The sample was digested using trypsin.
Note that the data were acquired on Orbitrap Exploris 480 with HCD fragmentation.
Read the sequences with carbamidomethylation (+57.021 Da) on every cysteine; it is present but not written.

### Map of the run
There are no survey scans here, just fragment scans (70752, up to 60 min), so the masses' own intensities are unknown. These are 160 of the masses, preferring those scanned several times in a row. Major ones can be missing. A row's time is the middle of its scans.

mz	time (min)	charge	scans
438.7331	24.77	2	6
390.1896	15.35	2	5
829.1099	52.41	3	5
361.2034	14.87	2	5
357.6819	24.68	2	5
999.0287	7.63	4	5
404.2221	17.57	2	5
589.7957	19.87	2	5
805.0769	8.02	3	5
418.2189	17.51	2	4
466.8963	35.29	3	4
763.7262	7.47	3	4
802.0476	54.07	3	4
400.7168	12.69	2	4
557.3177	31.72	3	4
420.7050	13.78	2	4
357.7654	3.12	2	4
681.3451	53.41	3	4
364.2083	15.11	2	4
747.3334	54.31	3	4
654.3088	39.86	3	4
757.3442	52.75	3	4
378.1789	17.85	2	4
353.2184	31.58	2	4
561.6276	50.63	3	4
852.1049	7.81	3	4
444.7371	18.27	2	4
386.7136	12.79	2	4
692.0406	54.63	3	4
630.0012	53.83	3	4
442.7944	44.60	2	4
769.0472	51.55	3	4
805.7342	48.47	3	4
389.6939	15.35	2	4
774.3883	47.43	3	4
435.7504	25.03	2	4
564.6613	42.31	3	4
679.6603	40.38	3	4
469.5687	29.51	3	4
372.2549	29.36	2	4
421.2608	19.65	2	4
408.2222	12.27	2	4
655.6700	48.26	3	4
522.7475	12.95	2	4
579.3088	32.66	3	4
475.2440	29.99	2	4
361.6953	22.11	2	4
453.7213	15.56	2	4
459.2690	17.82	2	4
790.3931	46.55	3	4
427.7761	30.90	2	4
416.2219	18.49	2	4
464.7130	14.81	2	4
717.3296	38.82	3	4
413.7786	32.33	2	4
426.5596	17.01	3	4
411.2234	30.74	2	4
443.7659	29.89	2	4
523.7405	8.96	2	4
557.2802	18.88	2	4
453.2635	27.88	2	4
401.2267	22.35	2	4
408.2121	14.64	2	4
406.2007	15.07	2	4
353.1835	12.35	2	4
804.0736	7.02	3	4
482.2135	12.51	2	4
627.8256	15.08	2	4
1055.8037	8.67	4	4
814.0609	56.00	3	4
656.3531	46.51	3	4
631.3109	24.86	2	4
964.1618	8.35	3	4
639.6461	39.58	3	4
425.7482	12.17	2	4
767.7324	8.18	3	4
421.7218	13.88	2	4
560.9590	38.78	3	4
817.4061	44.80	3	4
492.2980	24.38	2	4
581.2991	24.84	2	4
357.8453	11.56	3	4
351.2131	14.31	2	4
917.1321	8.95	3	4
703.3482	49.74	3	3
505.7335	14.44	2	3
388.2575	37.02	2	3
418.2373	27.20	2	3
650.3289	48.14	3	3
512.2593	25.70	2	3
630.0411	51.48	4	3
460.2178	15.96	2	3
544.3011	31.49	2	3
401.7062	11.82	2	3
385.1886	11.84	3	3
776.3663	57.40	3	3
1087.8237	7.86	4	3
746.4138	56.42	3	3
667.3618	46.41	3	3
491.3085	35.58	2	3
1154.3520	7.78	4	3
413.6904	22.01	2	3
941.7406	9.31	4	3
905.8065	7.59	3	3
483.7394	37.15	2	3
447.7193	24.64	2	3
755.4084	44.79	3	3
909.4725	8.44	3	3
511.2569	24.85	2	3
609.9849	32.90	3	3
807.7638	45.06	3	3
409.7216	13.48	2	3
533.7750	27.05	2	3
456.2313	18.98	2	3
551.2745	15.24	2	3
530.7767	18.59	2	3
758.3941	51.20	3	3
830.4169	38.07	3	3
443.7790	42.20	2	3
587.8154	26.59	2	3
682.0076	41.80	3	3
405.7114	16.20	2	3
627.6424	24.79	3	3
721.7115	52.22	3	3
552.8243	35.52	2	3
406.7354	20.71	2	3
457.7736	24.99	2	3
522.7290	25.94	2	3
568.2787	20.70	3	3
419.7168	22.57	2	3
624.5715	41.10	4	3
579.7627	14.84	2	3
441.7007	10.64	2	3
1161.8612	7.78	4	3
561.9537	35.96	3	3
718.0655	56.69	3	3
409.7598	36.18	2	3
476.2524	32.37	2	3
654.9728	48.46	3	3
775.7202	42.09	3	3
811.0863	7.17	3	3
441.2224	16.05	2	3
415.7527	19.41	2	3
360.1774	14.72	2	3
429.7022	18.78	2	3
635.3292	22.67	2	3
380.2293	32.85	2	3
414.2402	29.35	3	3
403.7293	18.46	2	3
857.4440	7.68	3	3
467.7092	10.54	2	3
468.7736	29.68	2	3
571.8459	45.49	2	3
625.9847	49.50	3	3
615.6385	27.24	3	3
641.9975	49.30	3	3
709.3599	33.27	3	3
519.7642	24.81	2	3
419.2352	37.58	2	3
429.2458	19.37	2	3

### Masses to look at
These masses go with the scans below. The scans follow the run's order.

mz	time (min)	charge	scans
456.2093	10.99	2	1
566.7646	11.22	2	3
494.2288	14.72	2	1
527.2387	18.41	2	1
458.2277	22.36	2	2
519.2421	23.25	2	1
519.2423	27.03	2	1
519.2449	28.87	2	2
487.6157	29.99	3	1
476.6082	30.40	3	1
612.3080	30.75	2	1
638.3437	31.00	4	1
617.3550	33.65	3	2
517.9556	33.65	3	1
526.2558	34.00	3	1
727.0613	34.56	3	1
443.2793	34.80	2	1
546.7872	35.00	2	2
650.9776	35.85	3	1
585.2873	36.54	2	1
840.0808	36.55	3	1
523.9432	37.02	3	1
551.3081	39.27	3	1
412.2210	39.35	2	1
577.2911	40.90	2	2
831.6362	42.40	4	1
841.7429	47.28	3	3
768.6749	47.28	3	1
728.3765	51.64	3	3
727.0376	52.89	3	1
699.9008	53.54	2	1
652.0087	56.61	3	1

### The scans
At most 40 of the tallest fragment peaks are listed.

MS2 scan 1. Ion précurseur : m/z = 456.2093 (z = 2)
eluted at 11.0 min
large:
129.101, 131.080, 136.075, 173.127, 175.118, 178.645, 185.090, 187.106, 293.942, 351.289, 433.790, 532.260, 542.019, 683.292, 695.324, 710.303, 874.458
Suggested sequence: no reliable match

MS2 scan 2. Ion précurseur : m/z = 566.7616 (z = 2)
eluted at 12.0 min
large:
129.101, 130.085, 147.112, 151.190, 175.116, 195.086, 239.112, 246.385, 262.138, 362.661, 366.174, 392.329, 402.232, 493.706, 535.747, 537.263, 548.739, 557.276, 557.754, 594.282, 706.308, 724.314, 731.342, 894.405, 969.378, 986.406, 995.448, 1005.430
Suggested sequence: HTYHGGAFDK, very high
Peaks accounted for:
- y1-H2O, 129.101
- y1-NH3, 130.085
- y1, 147.112
- internal-HG, 195.086
- b2, 239.112
- y2, 262.138
- b7^2, 362.661
- y7^2, 366.174
- b9^2, 493.706
- y5, 537.263
- precursor-H2O^2, 557.754
- y6, 594.282
- b7-H2O, 706.308
- b7, 724.314
- y7, 731.342
- y8, 894.405
- b9, 986.406
- y9, 995.448

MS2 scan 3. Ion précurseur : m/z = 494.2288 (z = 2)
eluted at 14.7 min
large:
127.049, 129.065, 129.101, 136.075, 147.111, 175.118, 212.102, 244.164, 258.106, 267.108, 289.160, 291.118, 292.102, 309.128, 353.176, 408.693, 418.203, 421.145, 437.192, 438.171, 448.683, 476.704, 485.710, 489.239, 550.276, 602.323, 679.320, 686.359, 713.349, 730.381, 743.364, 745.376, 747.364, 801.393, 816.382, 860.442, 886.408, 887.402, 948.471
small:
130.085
Suggested sequence: GNHEIMMR, very high
Peaks accounted for:
- y1, 175.118
- internal-HE, 267.108
- b3-H2O, 291.118
- b3-NH3, 292.102
- b3, 309.128
- y6^2, 408.693
- b4-NH3, 421.145
- y3, 437.192
- b4, 438.171
- precursor-NH3^2, 485.710
- y4, 550.276
- y5, 679.320
- y6, 816.382
Probably co-isolated: GAEQLAEGGR (2+), giving b2 129.065, b3 258.106, y3 289.160, y4 418.203, y5 489.239, y6 602.323, y7 730.381

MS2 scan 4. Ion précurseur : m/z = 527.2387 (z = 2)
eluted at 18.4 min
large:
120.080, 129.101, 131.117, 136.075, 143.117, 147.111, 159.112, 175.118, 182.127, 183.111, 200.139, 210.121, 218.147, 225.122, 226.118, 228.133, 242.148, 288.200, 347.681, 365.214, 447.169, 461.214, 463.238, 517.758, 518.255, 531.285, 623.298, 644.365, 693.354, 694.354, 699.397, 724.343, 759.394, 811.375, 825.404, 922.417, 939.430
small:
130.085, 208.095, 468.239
Suggested sequence: M[+15.9949]M[+15.9949]DINEIR, high
Peaks accounted for:
- y1, 175.118
- y2, 288.200
- y4, 531.285
- y5, 644.365
- y6, 759.394

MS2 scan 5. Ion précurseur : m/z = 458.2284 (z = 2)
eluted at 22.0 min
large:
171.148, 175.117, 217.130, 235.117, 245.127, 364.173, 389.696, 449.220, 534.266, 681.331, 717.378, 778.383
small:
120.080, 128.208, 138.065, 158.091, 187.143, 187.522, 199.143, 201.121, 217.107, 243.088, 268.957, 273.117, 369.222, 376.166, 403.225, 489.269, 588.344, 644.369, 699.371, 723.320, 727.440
Suggested sequence: HPFMIDR, very high
Peaks accounted for:
- immonium F, 120.080
- y1-NH3, 158.091
- y1, 175.117
- b2-H2O, 217.107
- internal-PF-CO, 217.130
- b2, 235.117
- internal-PF, 245.127
- y2-NH3, 273.117
- b3-H2O, 364.173
- internal-PFM, 376.166
- y6^2, 389.696
- y3, 403.225
- precursor-H2O^2, 449.220
- y4, 534.266
- y5, 681.331
- b6-H2O, 723.320
- y6, 778.383

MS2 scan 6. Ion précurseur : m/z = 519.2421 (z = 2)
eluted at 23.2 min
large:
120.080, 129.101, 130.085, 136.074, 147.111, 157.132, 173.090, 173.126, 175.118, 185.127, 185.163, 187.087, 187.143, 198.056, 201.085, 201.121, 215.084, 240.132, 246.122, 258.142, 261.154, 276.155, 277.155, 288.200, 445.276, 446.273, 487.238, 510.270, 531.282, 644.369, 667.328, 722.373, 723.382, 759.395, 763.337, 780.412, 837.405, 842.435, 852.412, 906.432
Compared with scan 4, this peptide measures about 15.99 Da lighter. Recurring here: scan 4's y1, y2, y4, y5 and y6.
Suggested sequence: MM[+15.9949]DINEIR, high; alternatively M[+15.9949]MDINEIR, very low
Peaks accounted for (first sequence):
- y1, 175.118
- b2-CH4SO, 215.084
- y2, 288.200
- precursor-CH4SO^2, 487.238
- y4, 531.282
- y5, 644.369
- y6, 759.395
- y7-CH4SO, 842.435
- y7, 906.432

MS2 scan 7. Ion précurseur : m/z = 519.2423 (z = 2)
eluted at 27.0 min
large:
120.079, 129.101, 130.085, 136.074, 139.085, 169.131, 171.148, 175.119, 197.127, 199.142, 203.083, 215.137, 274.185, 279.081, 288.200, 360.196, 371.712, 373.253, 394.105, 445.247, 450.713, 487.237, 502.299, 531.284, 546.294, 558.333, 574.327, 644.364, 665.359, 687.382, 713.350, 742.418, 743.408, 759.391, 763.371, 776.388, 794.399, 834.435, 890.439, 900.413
Same precursor as scan 6, but 4 min later. A modification may sit on another residue here, which would move the fragments between the two sites. The peaks in common include that scan's y1, y2, y4, y5 and y6.
Suggested sequence: M[+15.9949]MDINEIR, high; alternatively MM[+15.9949]DINEIR, very low
Peaks accounted for (first sequence):
- y1, 175.119
- b2, 279.081
- y2, 288.200
- b3, 394.105
- precursor-CH4SO^2, 487.237
- y4, 531.284
- y5, 644.364
- y6, 759.391
- y7, 890.439

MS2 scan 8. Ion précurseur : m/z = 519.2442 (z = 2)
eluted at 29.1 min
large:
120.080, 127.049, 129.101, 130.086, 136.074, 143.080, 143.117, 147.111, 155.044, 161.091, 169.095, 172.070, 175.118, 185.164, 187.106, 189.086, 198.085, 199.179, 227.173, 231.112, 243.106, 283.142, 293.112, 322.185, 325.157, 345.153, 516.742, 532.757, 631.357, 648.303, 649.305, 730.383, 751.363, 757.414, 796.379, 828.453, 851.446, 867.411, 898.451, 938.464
Suggested sequence: GNAFPNDFR, very high
Peaks accounted for:
- immonium F, 120.080
- b2-NH3, 155.044
- b2, 172.070
- y1, 175.118
- b3, 243.106
- y2, 322.185
- y5, 648.303

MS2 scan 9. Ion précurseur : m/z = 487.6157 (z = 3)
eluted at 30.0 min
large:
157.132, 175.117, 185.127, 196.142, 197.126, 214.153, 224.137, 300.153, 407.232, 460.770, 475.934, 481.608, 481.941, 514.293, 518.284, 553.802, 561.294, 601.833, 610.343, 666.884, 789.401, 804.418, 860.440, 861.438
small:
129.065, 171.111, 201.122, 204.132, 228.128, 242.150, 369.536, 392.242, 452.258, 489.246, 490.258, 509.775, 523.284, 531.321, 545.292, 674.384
Suggested sequence: QLLADHLRPLER, very high
Peaks accounted for:
- internal-LA-CO, 157.132
- y1, 175.117
- internal-LA, 185.127
- a2, 214.153
- b2-H2O, 224.137
- b2, 242.150
- internal-LAD, 300.153
- y9^3, 369.536
- y6^2, 392.242
- y10^3, 407.232
- y7-NH3^2, 452.258
- y7^2, 460.770
- precursor-H2O^3, 481.608
- precursor-NH3^3, 481.941
- y8-NH3^2, 509.775
- y4, 514.293
- y8^2, 518.284
- b5-H2O, 523.284
- y9-NH3^2, 545.292
- y9^2, 553.802
- y10-NH3^2, 601.833
- y10^2, 610.343
- y11^2, 666.884

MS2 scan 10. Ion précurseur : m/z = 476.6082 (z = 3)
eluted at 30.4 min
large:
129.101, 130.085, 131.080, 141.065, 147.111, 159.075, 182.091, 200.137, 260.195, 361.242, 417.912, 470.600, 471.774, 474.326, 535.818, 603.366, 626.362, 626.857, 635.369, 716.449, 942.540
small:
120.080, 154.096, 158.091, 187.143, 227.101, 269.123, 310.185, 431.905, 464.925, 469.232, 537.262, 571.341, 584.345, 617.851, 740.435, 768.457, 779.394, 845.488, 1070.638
Suggested sequence: GTQAKPELEITLK, very high
Peaks accounted for:
- y1-H2O, 129.101
- y1-NH3, 130.085
- a2, 131.080
- b2-H2O, 141.065
- y1, 147.111
- b2, 159.075
- internal-AK, 200.137
- internal-PE, 227.101
- y2, 260.195
- b3-H2O, 269.123
- y3, 361.242
- b5-NH3, 469.232
- precursor-H2O^3, 470.600
- y8^2, 471.774
- y4, 474.326
- y9^2, 535.818
- y10^2, 571.341
- y5, 603.366
- y11-H2O^2, 626.362
- y11-NH3^2, 626.857
- y11^2, 635.369
- y6, 716.449
- y7, 845.488
- y8, 942.540
- y9, 1070.638

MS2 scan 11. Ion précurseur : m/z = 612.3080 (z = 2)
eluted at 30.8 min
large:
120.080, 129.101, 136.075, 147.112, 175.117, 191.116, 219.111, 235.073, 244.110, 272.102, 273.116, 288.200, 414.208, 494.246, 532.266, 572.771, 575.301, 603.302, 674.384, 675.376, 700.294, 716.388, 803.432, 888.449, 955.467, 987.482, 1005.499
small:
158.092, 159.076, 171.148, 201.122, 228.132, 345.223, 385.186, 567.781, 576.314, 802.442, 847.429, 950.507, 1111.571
Suggested sequence: AFGTMLAEDIR, very high
Peaks accounted for:
- immonium F, 120.080
- y1-NH3, 158.092
- internal-GT, 159.076
- y1, 175.117
- a2, 191.116
- b2, 219.111
- y2, 288.200
- y9-H2O^2, 494.246
- y4, 532.266
- y10-H2O^2, 567.781
- y5, 603.302
- y6, 716.388
- y7, 847.429
- y9-H2O, 987.482
- y9, 1005.499

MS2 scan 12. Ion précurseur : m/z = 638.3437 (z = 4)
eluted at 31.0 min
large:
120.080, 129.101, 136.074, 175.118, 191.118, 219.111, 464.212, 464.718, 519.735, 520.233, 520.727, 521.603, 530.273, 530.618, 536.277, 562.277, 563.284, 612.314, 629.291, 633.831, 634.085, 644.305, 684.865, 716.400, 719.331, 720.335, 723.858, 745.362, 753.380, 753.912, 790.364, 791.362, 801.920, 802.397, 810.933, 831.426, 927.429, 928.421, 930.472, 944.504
Suggested sequence: FRNPETGKPELVHTLN[+0.9840]GSGLAVGR, high
Peaks accounted for:
- immonium F, 120.080
- y1, 175.118
- b14^3, 536.277
- b16^3, 612.314
- precursor-H2O^4, 633.831
- precursor-NH3^4, 634.085
- b5, 644.305
- b12^2, 684.865
- y8, 716.400
- b6, 745.362
- b13^2, 753.380
- y16-H2O^2, 801.920
- y16^2, 810.933
- y9, 831.426
- b8, 930.472
- y10, 944.504

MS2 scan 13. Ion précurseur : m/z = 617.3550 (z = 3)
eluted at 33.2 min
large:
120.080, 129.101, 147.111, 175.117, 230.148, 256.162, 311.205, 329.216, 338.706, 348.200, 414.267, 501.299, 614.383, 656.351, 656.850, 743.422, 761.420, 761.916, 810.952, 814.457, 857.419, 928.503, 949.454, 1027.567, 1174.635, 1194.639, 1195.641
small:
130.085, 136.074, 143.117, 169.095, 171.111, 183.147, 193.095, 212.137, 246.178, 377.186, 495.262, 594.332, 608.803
Suggested sequence: TKVPLHFINAEVSPAVK, very high
Peaks accounted for:
- immonium F, 120.080
- y1-H2O, 129.101
- y1-NH3, 130.085
- internal-AV-CO, 143.117
- y1, 147.111
- internal-PA, 169.095
- internal-AV, 171.111
- b2-H2O, 212.137
- b2, 230.148
- y2, 246.178
- b3-H2O, 311.205
- b3, 329.216
- b6^2, 338.706
- internal-PLH, 348.200
- y4, 414.267
- y5, 501.299
- y12^2, 656.351
- y12^2 13C, 656.850
- y14^2, 761.420
- y14^2 13C, 761.916
- y15^2, 810.952
- y10, 1027.567
- y11, 1174.635

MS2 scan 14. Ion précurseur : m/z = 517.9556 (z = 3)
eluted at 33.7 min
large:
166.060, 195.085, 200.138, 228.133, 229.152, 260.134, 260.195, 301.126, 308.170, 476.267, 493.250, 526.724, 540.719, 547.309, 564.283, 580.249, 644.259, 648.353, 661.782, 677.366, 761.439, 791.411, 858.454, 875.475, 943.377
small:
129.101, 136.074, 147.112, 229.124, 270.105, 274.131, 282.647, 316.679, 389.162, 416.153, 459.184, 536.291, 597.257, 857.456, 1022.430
Suggested sequence: GHLANAINLTASEIK, very high
Peaks accounted for:
- y1-H2O, 129.101
- y1, 147.112
- b2, 195.085
- internal-IN-CO, 200.138
- internal-IN, 228.133
- y2, 260.195
- b6-NH3^2, 274.131
- b6^2, 282.647
- b3, 308.170
- internal-TASE, 389.162
- y4, 476.267
- b5, 493.250
- a6, 536.291
- y5, 547.309
- b6, 564.283
- y6, 648.353
- b7, 677.366
- y7, 761.439
- b8, 791.411
- y8-H2O, 857.456
- y8-NH3, 858.454
- y8, 875.475

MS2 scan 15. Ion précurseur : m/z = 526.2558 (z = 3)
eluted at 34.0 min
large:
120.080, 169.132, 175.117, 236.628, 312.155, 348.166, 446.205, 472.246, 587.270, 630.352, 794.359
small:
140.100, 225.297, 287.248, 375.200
Suggested sequence: FAFHGYAPVDPAER, high
Peaks accounted for:
- immonium F, 120.080
- y1, 175.117
- y4^2, 236.628
- b3-H2O, 348.166
- y3, 375.200
- b8^2, 446.205
- y4, 472.246
- y5, 587.270
- b7, 794.359

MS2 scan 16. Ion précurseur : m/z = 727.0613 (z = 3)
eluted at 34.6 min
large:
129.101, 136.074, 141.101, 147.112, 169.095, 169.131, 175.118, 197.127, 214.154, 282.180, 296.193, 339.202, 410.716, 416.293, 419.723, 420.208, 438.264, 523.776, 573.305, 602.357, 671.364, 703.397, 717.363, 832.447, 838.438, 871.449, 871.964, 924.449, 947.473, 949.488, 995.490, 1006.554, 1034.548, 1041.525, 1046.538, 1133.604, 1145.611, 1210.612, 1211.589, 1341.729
Suggested sequence: PAIGVGAGNTPVVVDETADIKR, very high
Peaks accounted for:
- a2, 141.101
- b2, 169.095
- internal-PV-CO, 169.131
- y1, 175.118
- internal-PV, 197.127
- b3, 282.180
- internal-PVV, 296.193
- b4, 339.202
- y3, 416.293
- b5, 438.264
- y9^2, 523.776
- y10^2, 573.305
- y5, 602.357
- y12^2, 671.364
- y6, 703.397
- y7, 832.447
- b10, 838.438
- y17^2, 871.449
- y8, 947.473
- y19^2, 949.488
- a12, 1006.554
- b12, 1034.548
- y9, 1046.538
- b13, 1133.604
- y10, 1145.611
- y12, 1341.729

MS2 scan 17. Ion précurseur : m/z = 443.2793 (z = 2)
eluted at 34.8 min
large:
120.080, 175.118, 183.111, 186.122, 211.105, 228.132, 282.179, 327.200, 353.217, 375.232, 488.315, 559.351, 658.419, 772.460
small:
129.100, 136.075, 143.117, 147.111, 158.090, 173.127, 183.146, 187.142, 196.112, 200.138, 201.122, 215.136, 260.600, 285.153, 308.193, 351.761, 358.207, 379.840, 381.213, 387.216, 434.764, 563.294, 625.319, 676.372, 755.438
Suggested sequence: LNVALSLR, very high
Peaks accounted for:
- y1-NH3, 158.090
- internal-LS-CO, 173.127
- y1, 175.118
- internal-LS-H2O, 183.111
- a2, 200.138
- internal-LS, 201.122
- b2-NH3, 211.105
- b2, 228.132
- internal-NVA, 285.153
- b3, 327.200
- y3-NH3, 358.207
- y3, 375.232
- b4-NH3, 381.213
- precursor-NH3^2, 434.764
- y4, 488.315
- y5, 559.351
- y6, 658.419
- y7-NH3, 755.438
- y7, 772.460

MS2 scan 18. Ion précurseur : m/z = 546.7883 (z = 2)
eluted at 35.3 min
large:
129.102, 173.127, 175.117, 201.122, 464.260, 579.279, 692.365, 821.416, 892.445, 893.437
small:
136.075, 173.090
Suggested sequence: TVAELDAAFR, very high
Peaks accounted for:
- a2, 173.127
- y1, 175.117
- b2, 201.122
- y4, 464.260
- y5, 579.279
- y6, 692.365
- y7, 821.416
- y8, 892.445

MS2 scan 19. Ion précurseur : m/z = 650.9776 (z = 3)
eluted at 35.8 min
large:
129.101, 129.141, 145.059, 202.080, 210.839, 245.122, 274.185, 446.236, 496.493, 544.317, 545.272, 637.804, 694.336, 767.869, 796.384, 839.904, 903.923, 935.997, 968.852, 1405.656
Suggested sequence: not identified

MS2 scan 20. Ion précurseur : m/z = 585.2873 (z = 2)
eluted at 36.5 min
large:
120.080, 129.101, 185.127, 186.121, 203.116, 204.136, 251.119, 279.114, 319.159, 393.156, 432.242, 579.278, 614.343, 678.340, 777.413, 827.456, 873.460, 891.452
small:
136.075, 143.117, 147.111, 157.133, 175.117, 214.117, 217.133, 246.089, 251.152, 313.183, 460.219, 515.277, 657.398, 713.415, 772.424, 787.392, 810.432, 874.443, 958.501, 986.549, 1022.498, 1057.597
Suggested sequence: FMNVVM[+15.9949]LDGK, very high
Peaks accounted for:
- immonium F, 120.080
- y1-H2O, 129.101
- y1, 147.111
- y2-H2O, 186.121
- internal-NV, 214.117
- internal-MN, 246.089
- a2, 251.119
- b2, 279.114
- internal-NVV, 313.183
- y3, 319.159
- b3, 393.156
- y4, 432.242
- internal-NVVM[+15.9949], 460.219
- y5-CH4SO, 515.277
- y5, 579.278
- y6-CH4SO, 614.343
- y6, 678.340
- y7-CH4SO, 713.415
- y7, 777.413
- y8-CH4SO, 827.456
- y8, 891.452
- y9-CH4SO, 958.501
- y9, 1022.498

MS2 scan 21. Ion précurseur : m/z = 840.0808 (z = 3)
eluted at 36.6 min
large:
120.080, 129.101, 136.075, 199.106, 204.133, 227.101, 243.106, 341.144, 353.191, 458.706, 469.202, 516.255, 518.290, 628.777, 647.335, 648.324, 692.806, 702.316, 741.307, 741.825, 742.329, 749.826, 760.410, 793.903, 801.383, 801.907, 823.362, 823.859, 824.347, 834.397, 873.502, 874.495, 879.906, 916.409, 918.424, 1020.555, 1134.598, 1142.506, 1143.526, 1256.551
Suggested sequence: KSHYADVDPENQNFLLESNLGK, very high
Peaks accounted for:
- immonium F, 120.080
- y1-H2O, 129.101
- immonium Y, 136.075
- b2-NH3, 199.106
- y2, 204.133
- internal-PE, 227.101
- internal-NQ, 243.106
- internal-PEN, 341.144
- b3, 353.191
- b8^2, 458.706
- internal-PENQ, 469.202
- b4, 516.255
- y5, 518.290
- b11^2, 628.777
- y6, 647.335
- b12^2, 692.806
- b6, 702.316
- b13-NH3^2, 741.307
- b13^2, 749.826
- y7, 760.410
- b7, 801.383
- y14^2, 801.907
- b14^2, 823.362
- b14^2 13C, 823.859
- precursor-NH3^3, 834.397
- y8, 873.502
- b15^2, 879.906
- b8, 916.409
- y9, 1020.555
- y10, 1134.598
- b10, 1142.506
- y20-NH3^2, 1143.526
- b11, 1256.551

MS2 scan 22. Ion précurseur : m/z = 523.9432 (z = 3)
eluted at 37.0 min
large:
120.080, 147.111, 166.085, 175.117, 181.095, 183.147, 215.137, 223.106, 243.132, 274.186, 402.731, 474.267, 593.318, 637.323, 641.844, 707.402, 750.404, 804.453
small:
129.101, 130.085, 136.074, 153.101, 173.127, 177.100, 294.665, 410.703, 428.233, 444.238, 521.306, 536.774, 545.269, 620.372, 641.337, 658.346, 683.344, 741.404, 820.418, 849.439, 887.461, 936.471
Suggested sequence: GFT[-18.0106]PLGQHLYAEVR, high
Peaks accounted for:
- immonium F, 120.080
- immonium Y, 136.074
- y1, 175.117
- a2, 177.100
- y2, 274.186
- b8^2, 410.703
- y11^3, 428.233
- y7^2, 444.238
- y4, 474.267
- y9^2, 536.774
- y10^2, 593.318
- y5, 637.323
- y11^2, 641.844
- b7, 683.344
- y6, 750.404
- b8, 820.418
- y7, 887.461

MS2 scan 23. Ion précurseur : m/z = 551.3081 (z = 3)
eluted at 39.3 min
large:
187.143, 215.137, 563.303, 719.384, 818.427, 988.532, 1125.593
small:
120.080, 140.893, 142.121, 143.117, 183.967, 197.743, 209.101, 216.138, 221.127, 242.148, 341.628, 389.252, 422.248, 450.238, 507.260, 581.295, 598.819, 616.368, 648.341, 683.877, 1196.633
Suggested sequence: TLAAVAHGLSDNLITR, very high
Peaks accounted for:
- a2, 187.143
- internal-AH, 209.101
- b2, 215.137
- b2 13C, 216.138
- internal-AAV, 242.148
- y3, 389.252
- y10^2, 563.303
- y11^2, 598.819
- y5, 616.368
- y12^2, 648.341
- y13^2, 683.877
- y14^2, 719.384
- y7, 818.427
- y9, 988.532
- y10, 1125.593
- y11, 1196.633

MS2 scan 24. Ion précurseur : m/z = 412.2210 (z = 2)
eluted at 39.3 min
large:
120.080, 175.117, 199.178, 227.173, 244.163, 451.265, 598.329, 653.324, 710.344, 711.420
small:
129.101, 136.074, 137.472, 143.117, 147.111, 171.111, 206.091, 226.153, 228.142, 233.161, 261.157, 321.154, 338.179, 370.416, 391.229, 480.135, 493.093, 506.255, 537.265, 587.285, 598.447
Suggested sequence: LGFDFPK, very high
Peaks accounted for:
- immonium F, 120.080
- y1-H2O, 129.101
- a2, 143.117
- y1, 147.111
- b2, 171.111
- y2-H2O, 226.153
- y2, 244.163
- y3, 391.229
- y4, 506.255
- y5, 653.324
- y6, 710.344

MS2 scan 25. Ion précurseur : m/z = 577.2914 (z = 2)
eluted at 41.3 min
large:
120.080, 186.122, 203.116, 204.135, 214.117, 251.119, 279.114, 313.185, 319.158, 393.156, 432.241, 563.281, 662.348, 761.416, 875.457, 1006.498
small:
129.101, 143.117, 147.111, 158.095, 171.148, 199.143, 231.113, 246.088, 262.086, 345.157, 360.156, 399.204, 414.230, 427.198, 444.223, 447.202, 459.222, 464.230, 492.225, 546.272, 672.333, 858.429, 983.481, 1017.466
Relative to scan 20, the neutral mass is about 15.99 Da lighter. The peaks in common include that scan's b2, b3, y1, y3 and y4. Moved by the same mass: scan 20's y5 to 563.281, y6 to 662.348, y7 to 761.416, y8 to 875.457, y9 to 1006.498.
Suggested sequence: FMNVVMLDGK, very high
Peaks accounted for:
- immonium F, 120.080
- y1-H2O, 129.101
- y1, 147.111
- internal-VV-CO, 171.148
- y2-H2O, 186.122
- internal-VV, 199.143
- y2, 204.135
- internal-NV, 214.117
- internal-VM, 231.113
- internal-MN, 246.088
- a2, 251.119
- b2, 279.114
- internal-NVV, 313.185
- y3, 319.158
- internal-MNV, 345.157
- internal-MLD, 360.156
- b3, 393.156
- y4-H2O, 414.230
- y4, 432.241
- internal-MNVV, 444.223
- internal-VMLD, 459.222
- a4, 464.230
- b4, 492.225
- y5, 563.281
- y6, 662.348
- y7, 761.416
- y8-NH3, 858.429
- y8, 875.457
- y9, 1006.498

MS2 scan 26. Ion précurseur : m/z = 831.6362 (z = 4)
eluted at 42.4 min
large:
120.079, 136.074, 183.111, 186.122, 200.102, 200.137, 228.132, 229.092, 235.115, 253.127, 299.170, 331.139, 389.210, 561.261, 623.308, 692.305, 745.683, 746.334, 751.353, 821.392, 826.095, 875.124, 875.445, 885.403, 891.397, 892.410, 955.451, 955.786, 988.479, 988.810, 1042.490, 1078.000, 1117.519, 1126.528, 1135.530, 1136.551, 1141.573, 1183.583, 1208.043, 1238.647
Suggested sequence: NLADFMAQYPATNVEVAGHTDSVGPDAYNQK, high
Peaks accounted for:
- immonium F, 120.079
- immonium Y, 136.074
- internal-AQ, 200.102
- a2, 200.137
- b2, 228.132
- b3, 299.170
- internal-MAQ, 331.139
- y3, 389.210
- b5, 561.261
- y5, 623.308
- b6, 692.305
- y17-H2O^2, 885.403
- b8, 891.397
- y8, 892.410
- y20-H2O^2, 1042.490
- y21-H2O^2, 1078.000
- y22-H2O^2, 1126.528
- y22^2, 1135.530
- b23-NH3^2, 1208.043

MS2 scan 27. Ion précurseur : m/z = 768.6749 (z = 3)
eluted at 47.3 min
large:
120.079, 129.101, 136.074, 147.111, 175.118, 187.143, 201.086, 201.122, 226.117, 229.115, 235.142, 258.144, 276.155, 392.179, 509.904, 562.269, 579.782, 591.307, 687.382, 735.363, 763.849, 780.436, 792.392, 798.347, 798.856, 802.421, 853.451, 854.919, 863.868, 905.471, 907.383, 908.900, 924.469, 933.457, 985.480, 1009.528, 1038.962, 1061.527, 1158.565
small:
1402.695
Suggested sequence: LDYVSMMCNEHAYVMAIEK, very high
Peaks accounted for:
- y1-H2O, 129.101
- immonium Y, 136.074
- y1, 147.111
- a2, 201.122
- b2, 229.115
- y2-H2O, 258.144
- y2, 276.155
- b3, 392.179
- y5, 591.307
- y13^2, 798.347
- y7, 853.451
- y14^2, 863.868
- y15^2, 907.383
- y8, 924.469
- y9, 1061.527

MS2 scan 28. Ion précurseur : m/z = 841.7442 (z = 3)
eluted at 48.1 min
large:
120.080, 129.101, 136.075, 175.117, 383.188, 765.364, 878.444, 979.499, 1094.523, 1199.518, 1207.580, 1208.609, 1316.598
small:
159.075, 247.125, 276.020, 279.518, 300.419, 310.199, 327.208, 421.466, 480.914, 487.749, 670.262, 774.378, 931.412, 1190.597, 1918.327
Suggested sequence: AKEDNIEMQGTVLDTLPNTMFR, high
Peaks accounted for:
- immonium F, 120.080
- internal-GT, 159.075
- y1, 175.117
- y6^2, 383.188
- y6, 765.364
- y7, 878.444
- b8, 931.412
- y8, 979.499
- y9, 1094.523
- y10-NH3, 1190.597
- b11-H2O, 1199.518
- y10, 1207.580
- b12, 1316.598

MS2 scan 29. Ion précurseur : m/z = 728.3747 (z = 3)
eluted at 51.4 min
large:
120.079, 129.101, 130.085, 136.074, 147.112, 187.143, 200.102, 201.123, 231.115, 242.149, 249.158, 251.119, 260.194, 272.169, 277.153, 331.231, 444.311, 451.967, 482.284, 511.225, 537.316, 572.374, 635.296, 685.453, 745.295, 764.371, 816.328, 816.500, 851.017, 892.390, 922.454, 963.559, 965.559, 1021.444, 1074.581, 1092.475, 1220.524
Suggested sequence: YLKDDQEEAQFMLQLALK, very high
Peaks accounted for:
- immonium F, 120.079
- y1-H2O, 129.101
- y1-NH3, 130.085
- immonium Y, 136.074
- y1, 147.112
- internal-AQ, 200.102
- internal-LQ, 242.149
- a2, 249.158
- y2, 260.194
- b2, 277.153
- y3, 331.231
- y4, 444.311
- y8^2, 482.284
- b8^2, 511.225
- y5, 572.374
- b5, 635.296
- y6, 685.453
- y7, 816.500
- b7, 892.390
- y8, 963.559
- b8, 1021.444
- y9-NH3, 1074.581
- b9, 1092.475
- b10, 1220.524

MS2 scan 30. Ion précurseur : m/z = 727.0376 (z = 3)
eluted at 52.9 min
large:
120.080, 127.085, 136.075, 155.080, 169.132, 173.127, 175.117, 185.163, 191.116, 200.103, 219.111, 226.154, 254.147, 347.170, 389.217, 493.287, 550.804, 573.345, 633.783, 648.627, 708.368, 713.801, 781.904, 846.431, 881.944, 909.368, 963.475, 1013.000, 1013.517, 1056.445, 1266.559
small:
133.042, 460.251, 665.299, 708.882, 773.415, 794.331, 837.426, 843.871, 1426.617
Suggested sequence: GPVYAEFSIDEALLDEVRR, high
Peaks accounted for:
- immonium F, 120.080
- a2, 127.085
- immonium Y, 136.075
- b2, 155.080
- y1, 175.117
- a3, 226.154
- b3, 254.147
- y9^2, 550.804
- y12^2, 708.368
- y13^2, 781.904
- y14-H2O^2, 837.426
- y14^2, 846.431
- y15^2, 881.944
- y16^2, 963.475
- y17^2, 1013.000
Probably co-isolated: FAQFFLCPLFDESCKDR (3+), giving b2 219.111, b3 347.170, y5 665.299, y7 909.368, y10 1266.559

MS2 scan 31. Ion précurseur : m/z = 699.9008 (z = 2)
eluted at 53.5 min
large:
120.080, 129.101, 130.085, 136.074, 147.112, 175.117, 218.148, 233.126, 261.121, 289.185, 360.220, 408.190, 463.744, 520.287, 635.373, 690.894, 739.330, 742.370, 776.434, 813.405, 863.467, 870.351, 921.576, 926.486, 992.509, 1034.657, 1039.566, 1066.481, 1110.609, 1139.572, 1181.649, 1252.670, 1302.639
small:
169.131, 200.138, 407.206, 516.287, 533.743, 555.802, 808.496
Suggested sequence: ERDLLDALIAAAK, very high
Peaks accounted for:
- y1-H2O, 129.101
- y1-NH3, 130.085
- y1, 147.112
- y2-H2O, 200.138
- y2, 218.148
- y3, 289.185
- y4, 360.220
- b7^2, 407.206
- b8^2, 463.744
- b9^2, 520.287
- b10^2, 555.802
- y12^2, 635.373
- precursor-H2O^2, 690.894
- b6, 742.370
- b7, 813.405
- b8, 926.486
- b9, 1039.566
- b10, 1110.609
- b11, 1181.649
- b12, 1252.670

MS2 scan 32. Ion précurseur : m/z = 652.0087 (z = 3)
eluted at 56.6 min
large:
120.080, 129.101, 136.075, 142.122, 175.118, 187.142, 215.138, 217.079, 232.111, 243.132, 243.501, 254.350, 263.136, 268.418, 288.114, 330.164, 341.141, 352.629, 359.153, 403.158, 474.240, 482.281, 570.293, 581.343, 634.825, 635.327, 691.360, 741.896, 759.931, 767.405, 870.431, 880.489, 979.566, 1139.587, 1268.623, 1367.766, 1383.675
Suggested sequence: ITDAATLECVIDAVGHLR, very high
Peaks accounted for:
- y1, 175.118
- a2, 187.142
- b2, 215.138
- internal-TD, 217.079
- internal-LE, 243.132
- internal-TDA, 288.114
- b3, 330.164
- internal-TDAA, 359.153
- internal-LEC, 403.158
- y4, 482.281
- y10^2, 570.293
- y5, 581.343
- y11^2, 634.825
- y11^2 13C, 635.327
- y12^2, 691.360
- y13^2, 741.896
- y7, 767.405
- y16^2, 870.431
- y8, 880.489
- y9, 979.566
- y10, 1139.587
- y11, 1268.623

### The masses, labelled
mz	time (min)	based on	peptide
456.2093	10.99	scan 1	no label
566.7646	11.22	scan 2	HTYHGGAFDK
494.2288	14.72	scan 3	GNHEIMMR
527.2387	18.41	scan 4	M[+15.9949]M[+15.9949]DINEIR
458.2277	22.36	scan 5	HPFMIDR
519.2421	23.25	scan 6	MM[+15.9949]DINEIR (site uncertain)
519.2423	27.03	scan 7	M[+15.9949]MDINEIR (site uncertain)
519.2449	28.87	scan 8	GNAFPNDFR
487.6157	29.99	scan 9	QLLADHLRPLER
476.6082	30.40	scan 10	GTQAKPELEITLK
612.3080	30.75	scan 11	AFGTMLAEDIR
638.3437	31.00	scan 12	FRNPETGKPELVHTLN[+0.9840]GSGLAVGR
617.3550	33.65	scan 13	TKVPLHFINAEVSPAVK
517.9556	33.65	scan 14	GHLANAINLTASEIK
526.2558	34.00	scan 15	FAFHGYAPVDPAER
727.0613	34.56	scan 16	PAIGVGAGNTPVVVDETADIKR
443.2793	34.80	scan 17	LNVALSLR
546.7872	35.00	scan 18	TVAELDAAFR
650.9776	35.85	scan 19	no label
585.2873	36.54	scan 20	FMNVVM[+15.9949]LDGK
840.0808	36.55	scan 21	KSHYADVDPENQNFLLESNLGK
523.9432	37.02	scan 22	GFT[-18.0106]PLGQHLYAEVR
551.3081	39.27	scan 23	TLAAVAHGLSDNLITR
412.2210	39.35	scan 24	LGFDFPK
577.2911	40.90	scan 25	FMNVVMLDGK
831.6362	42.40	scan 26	NLADFMAQYPATNVEVAGHTDSVGPDAYNQK
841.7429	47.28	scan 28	AKEDNIEMQGTVLDTLPNTMFR
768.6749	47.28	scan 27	LDYVSMMCNEHAYVMAIEK
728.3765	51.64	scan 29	YLKDDQEEAQFMLQLALK
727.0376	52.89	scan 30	GPVYAEFSIDEALLDEVRR
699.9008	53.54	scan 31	ERDLLDALIAAAK
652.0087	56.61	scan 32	ITDAATLECVIDAVGHLR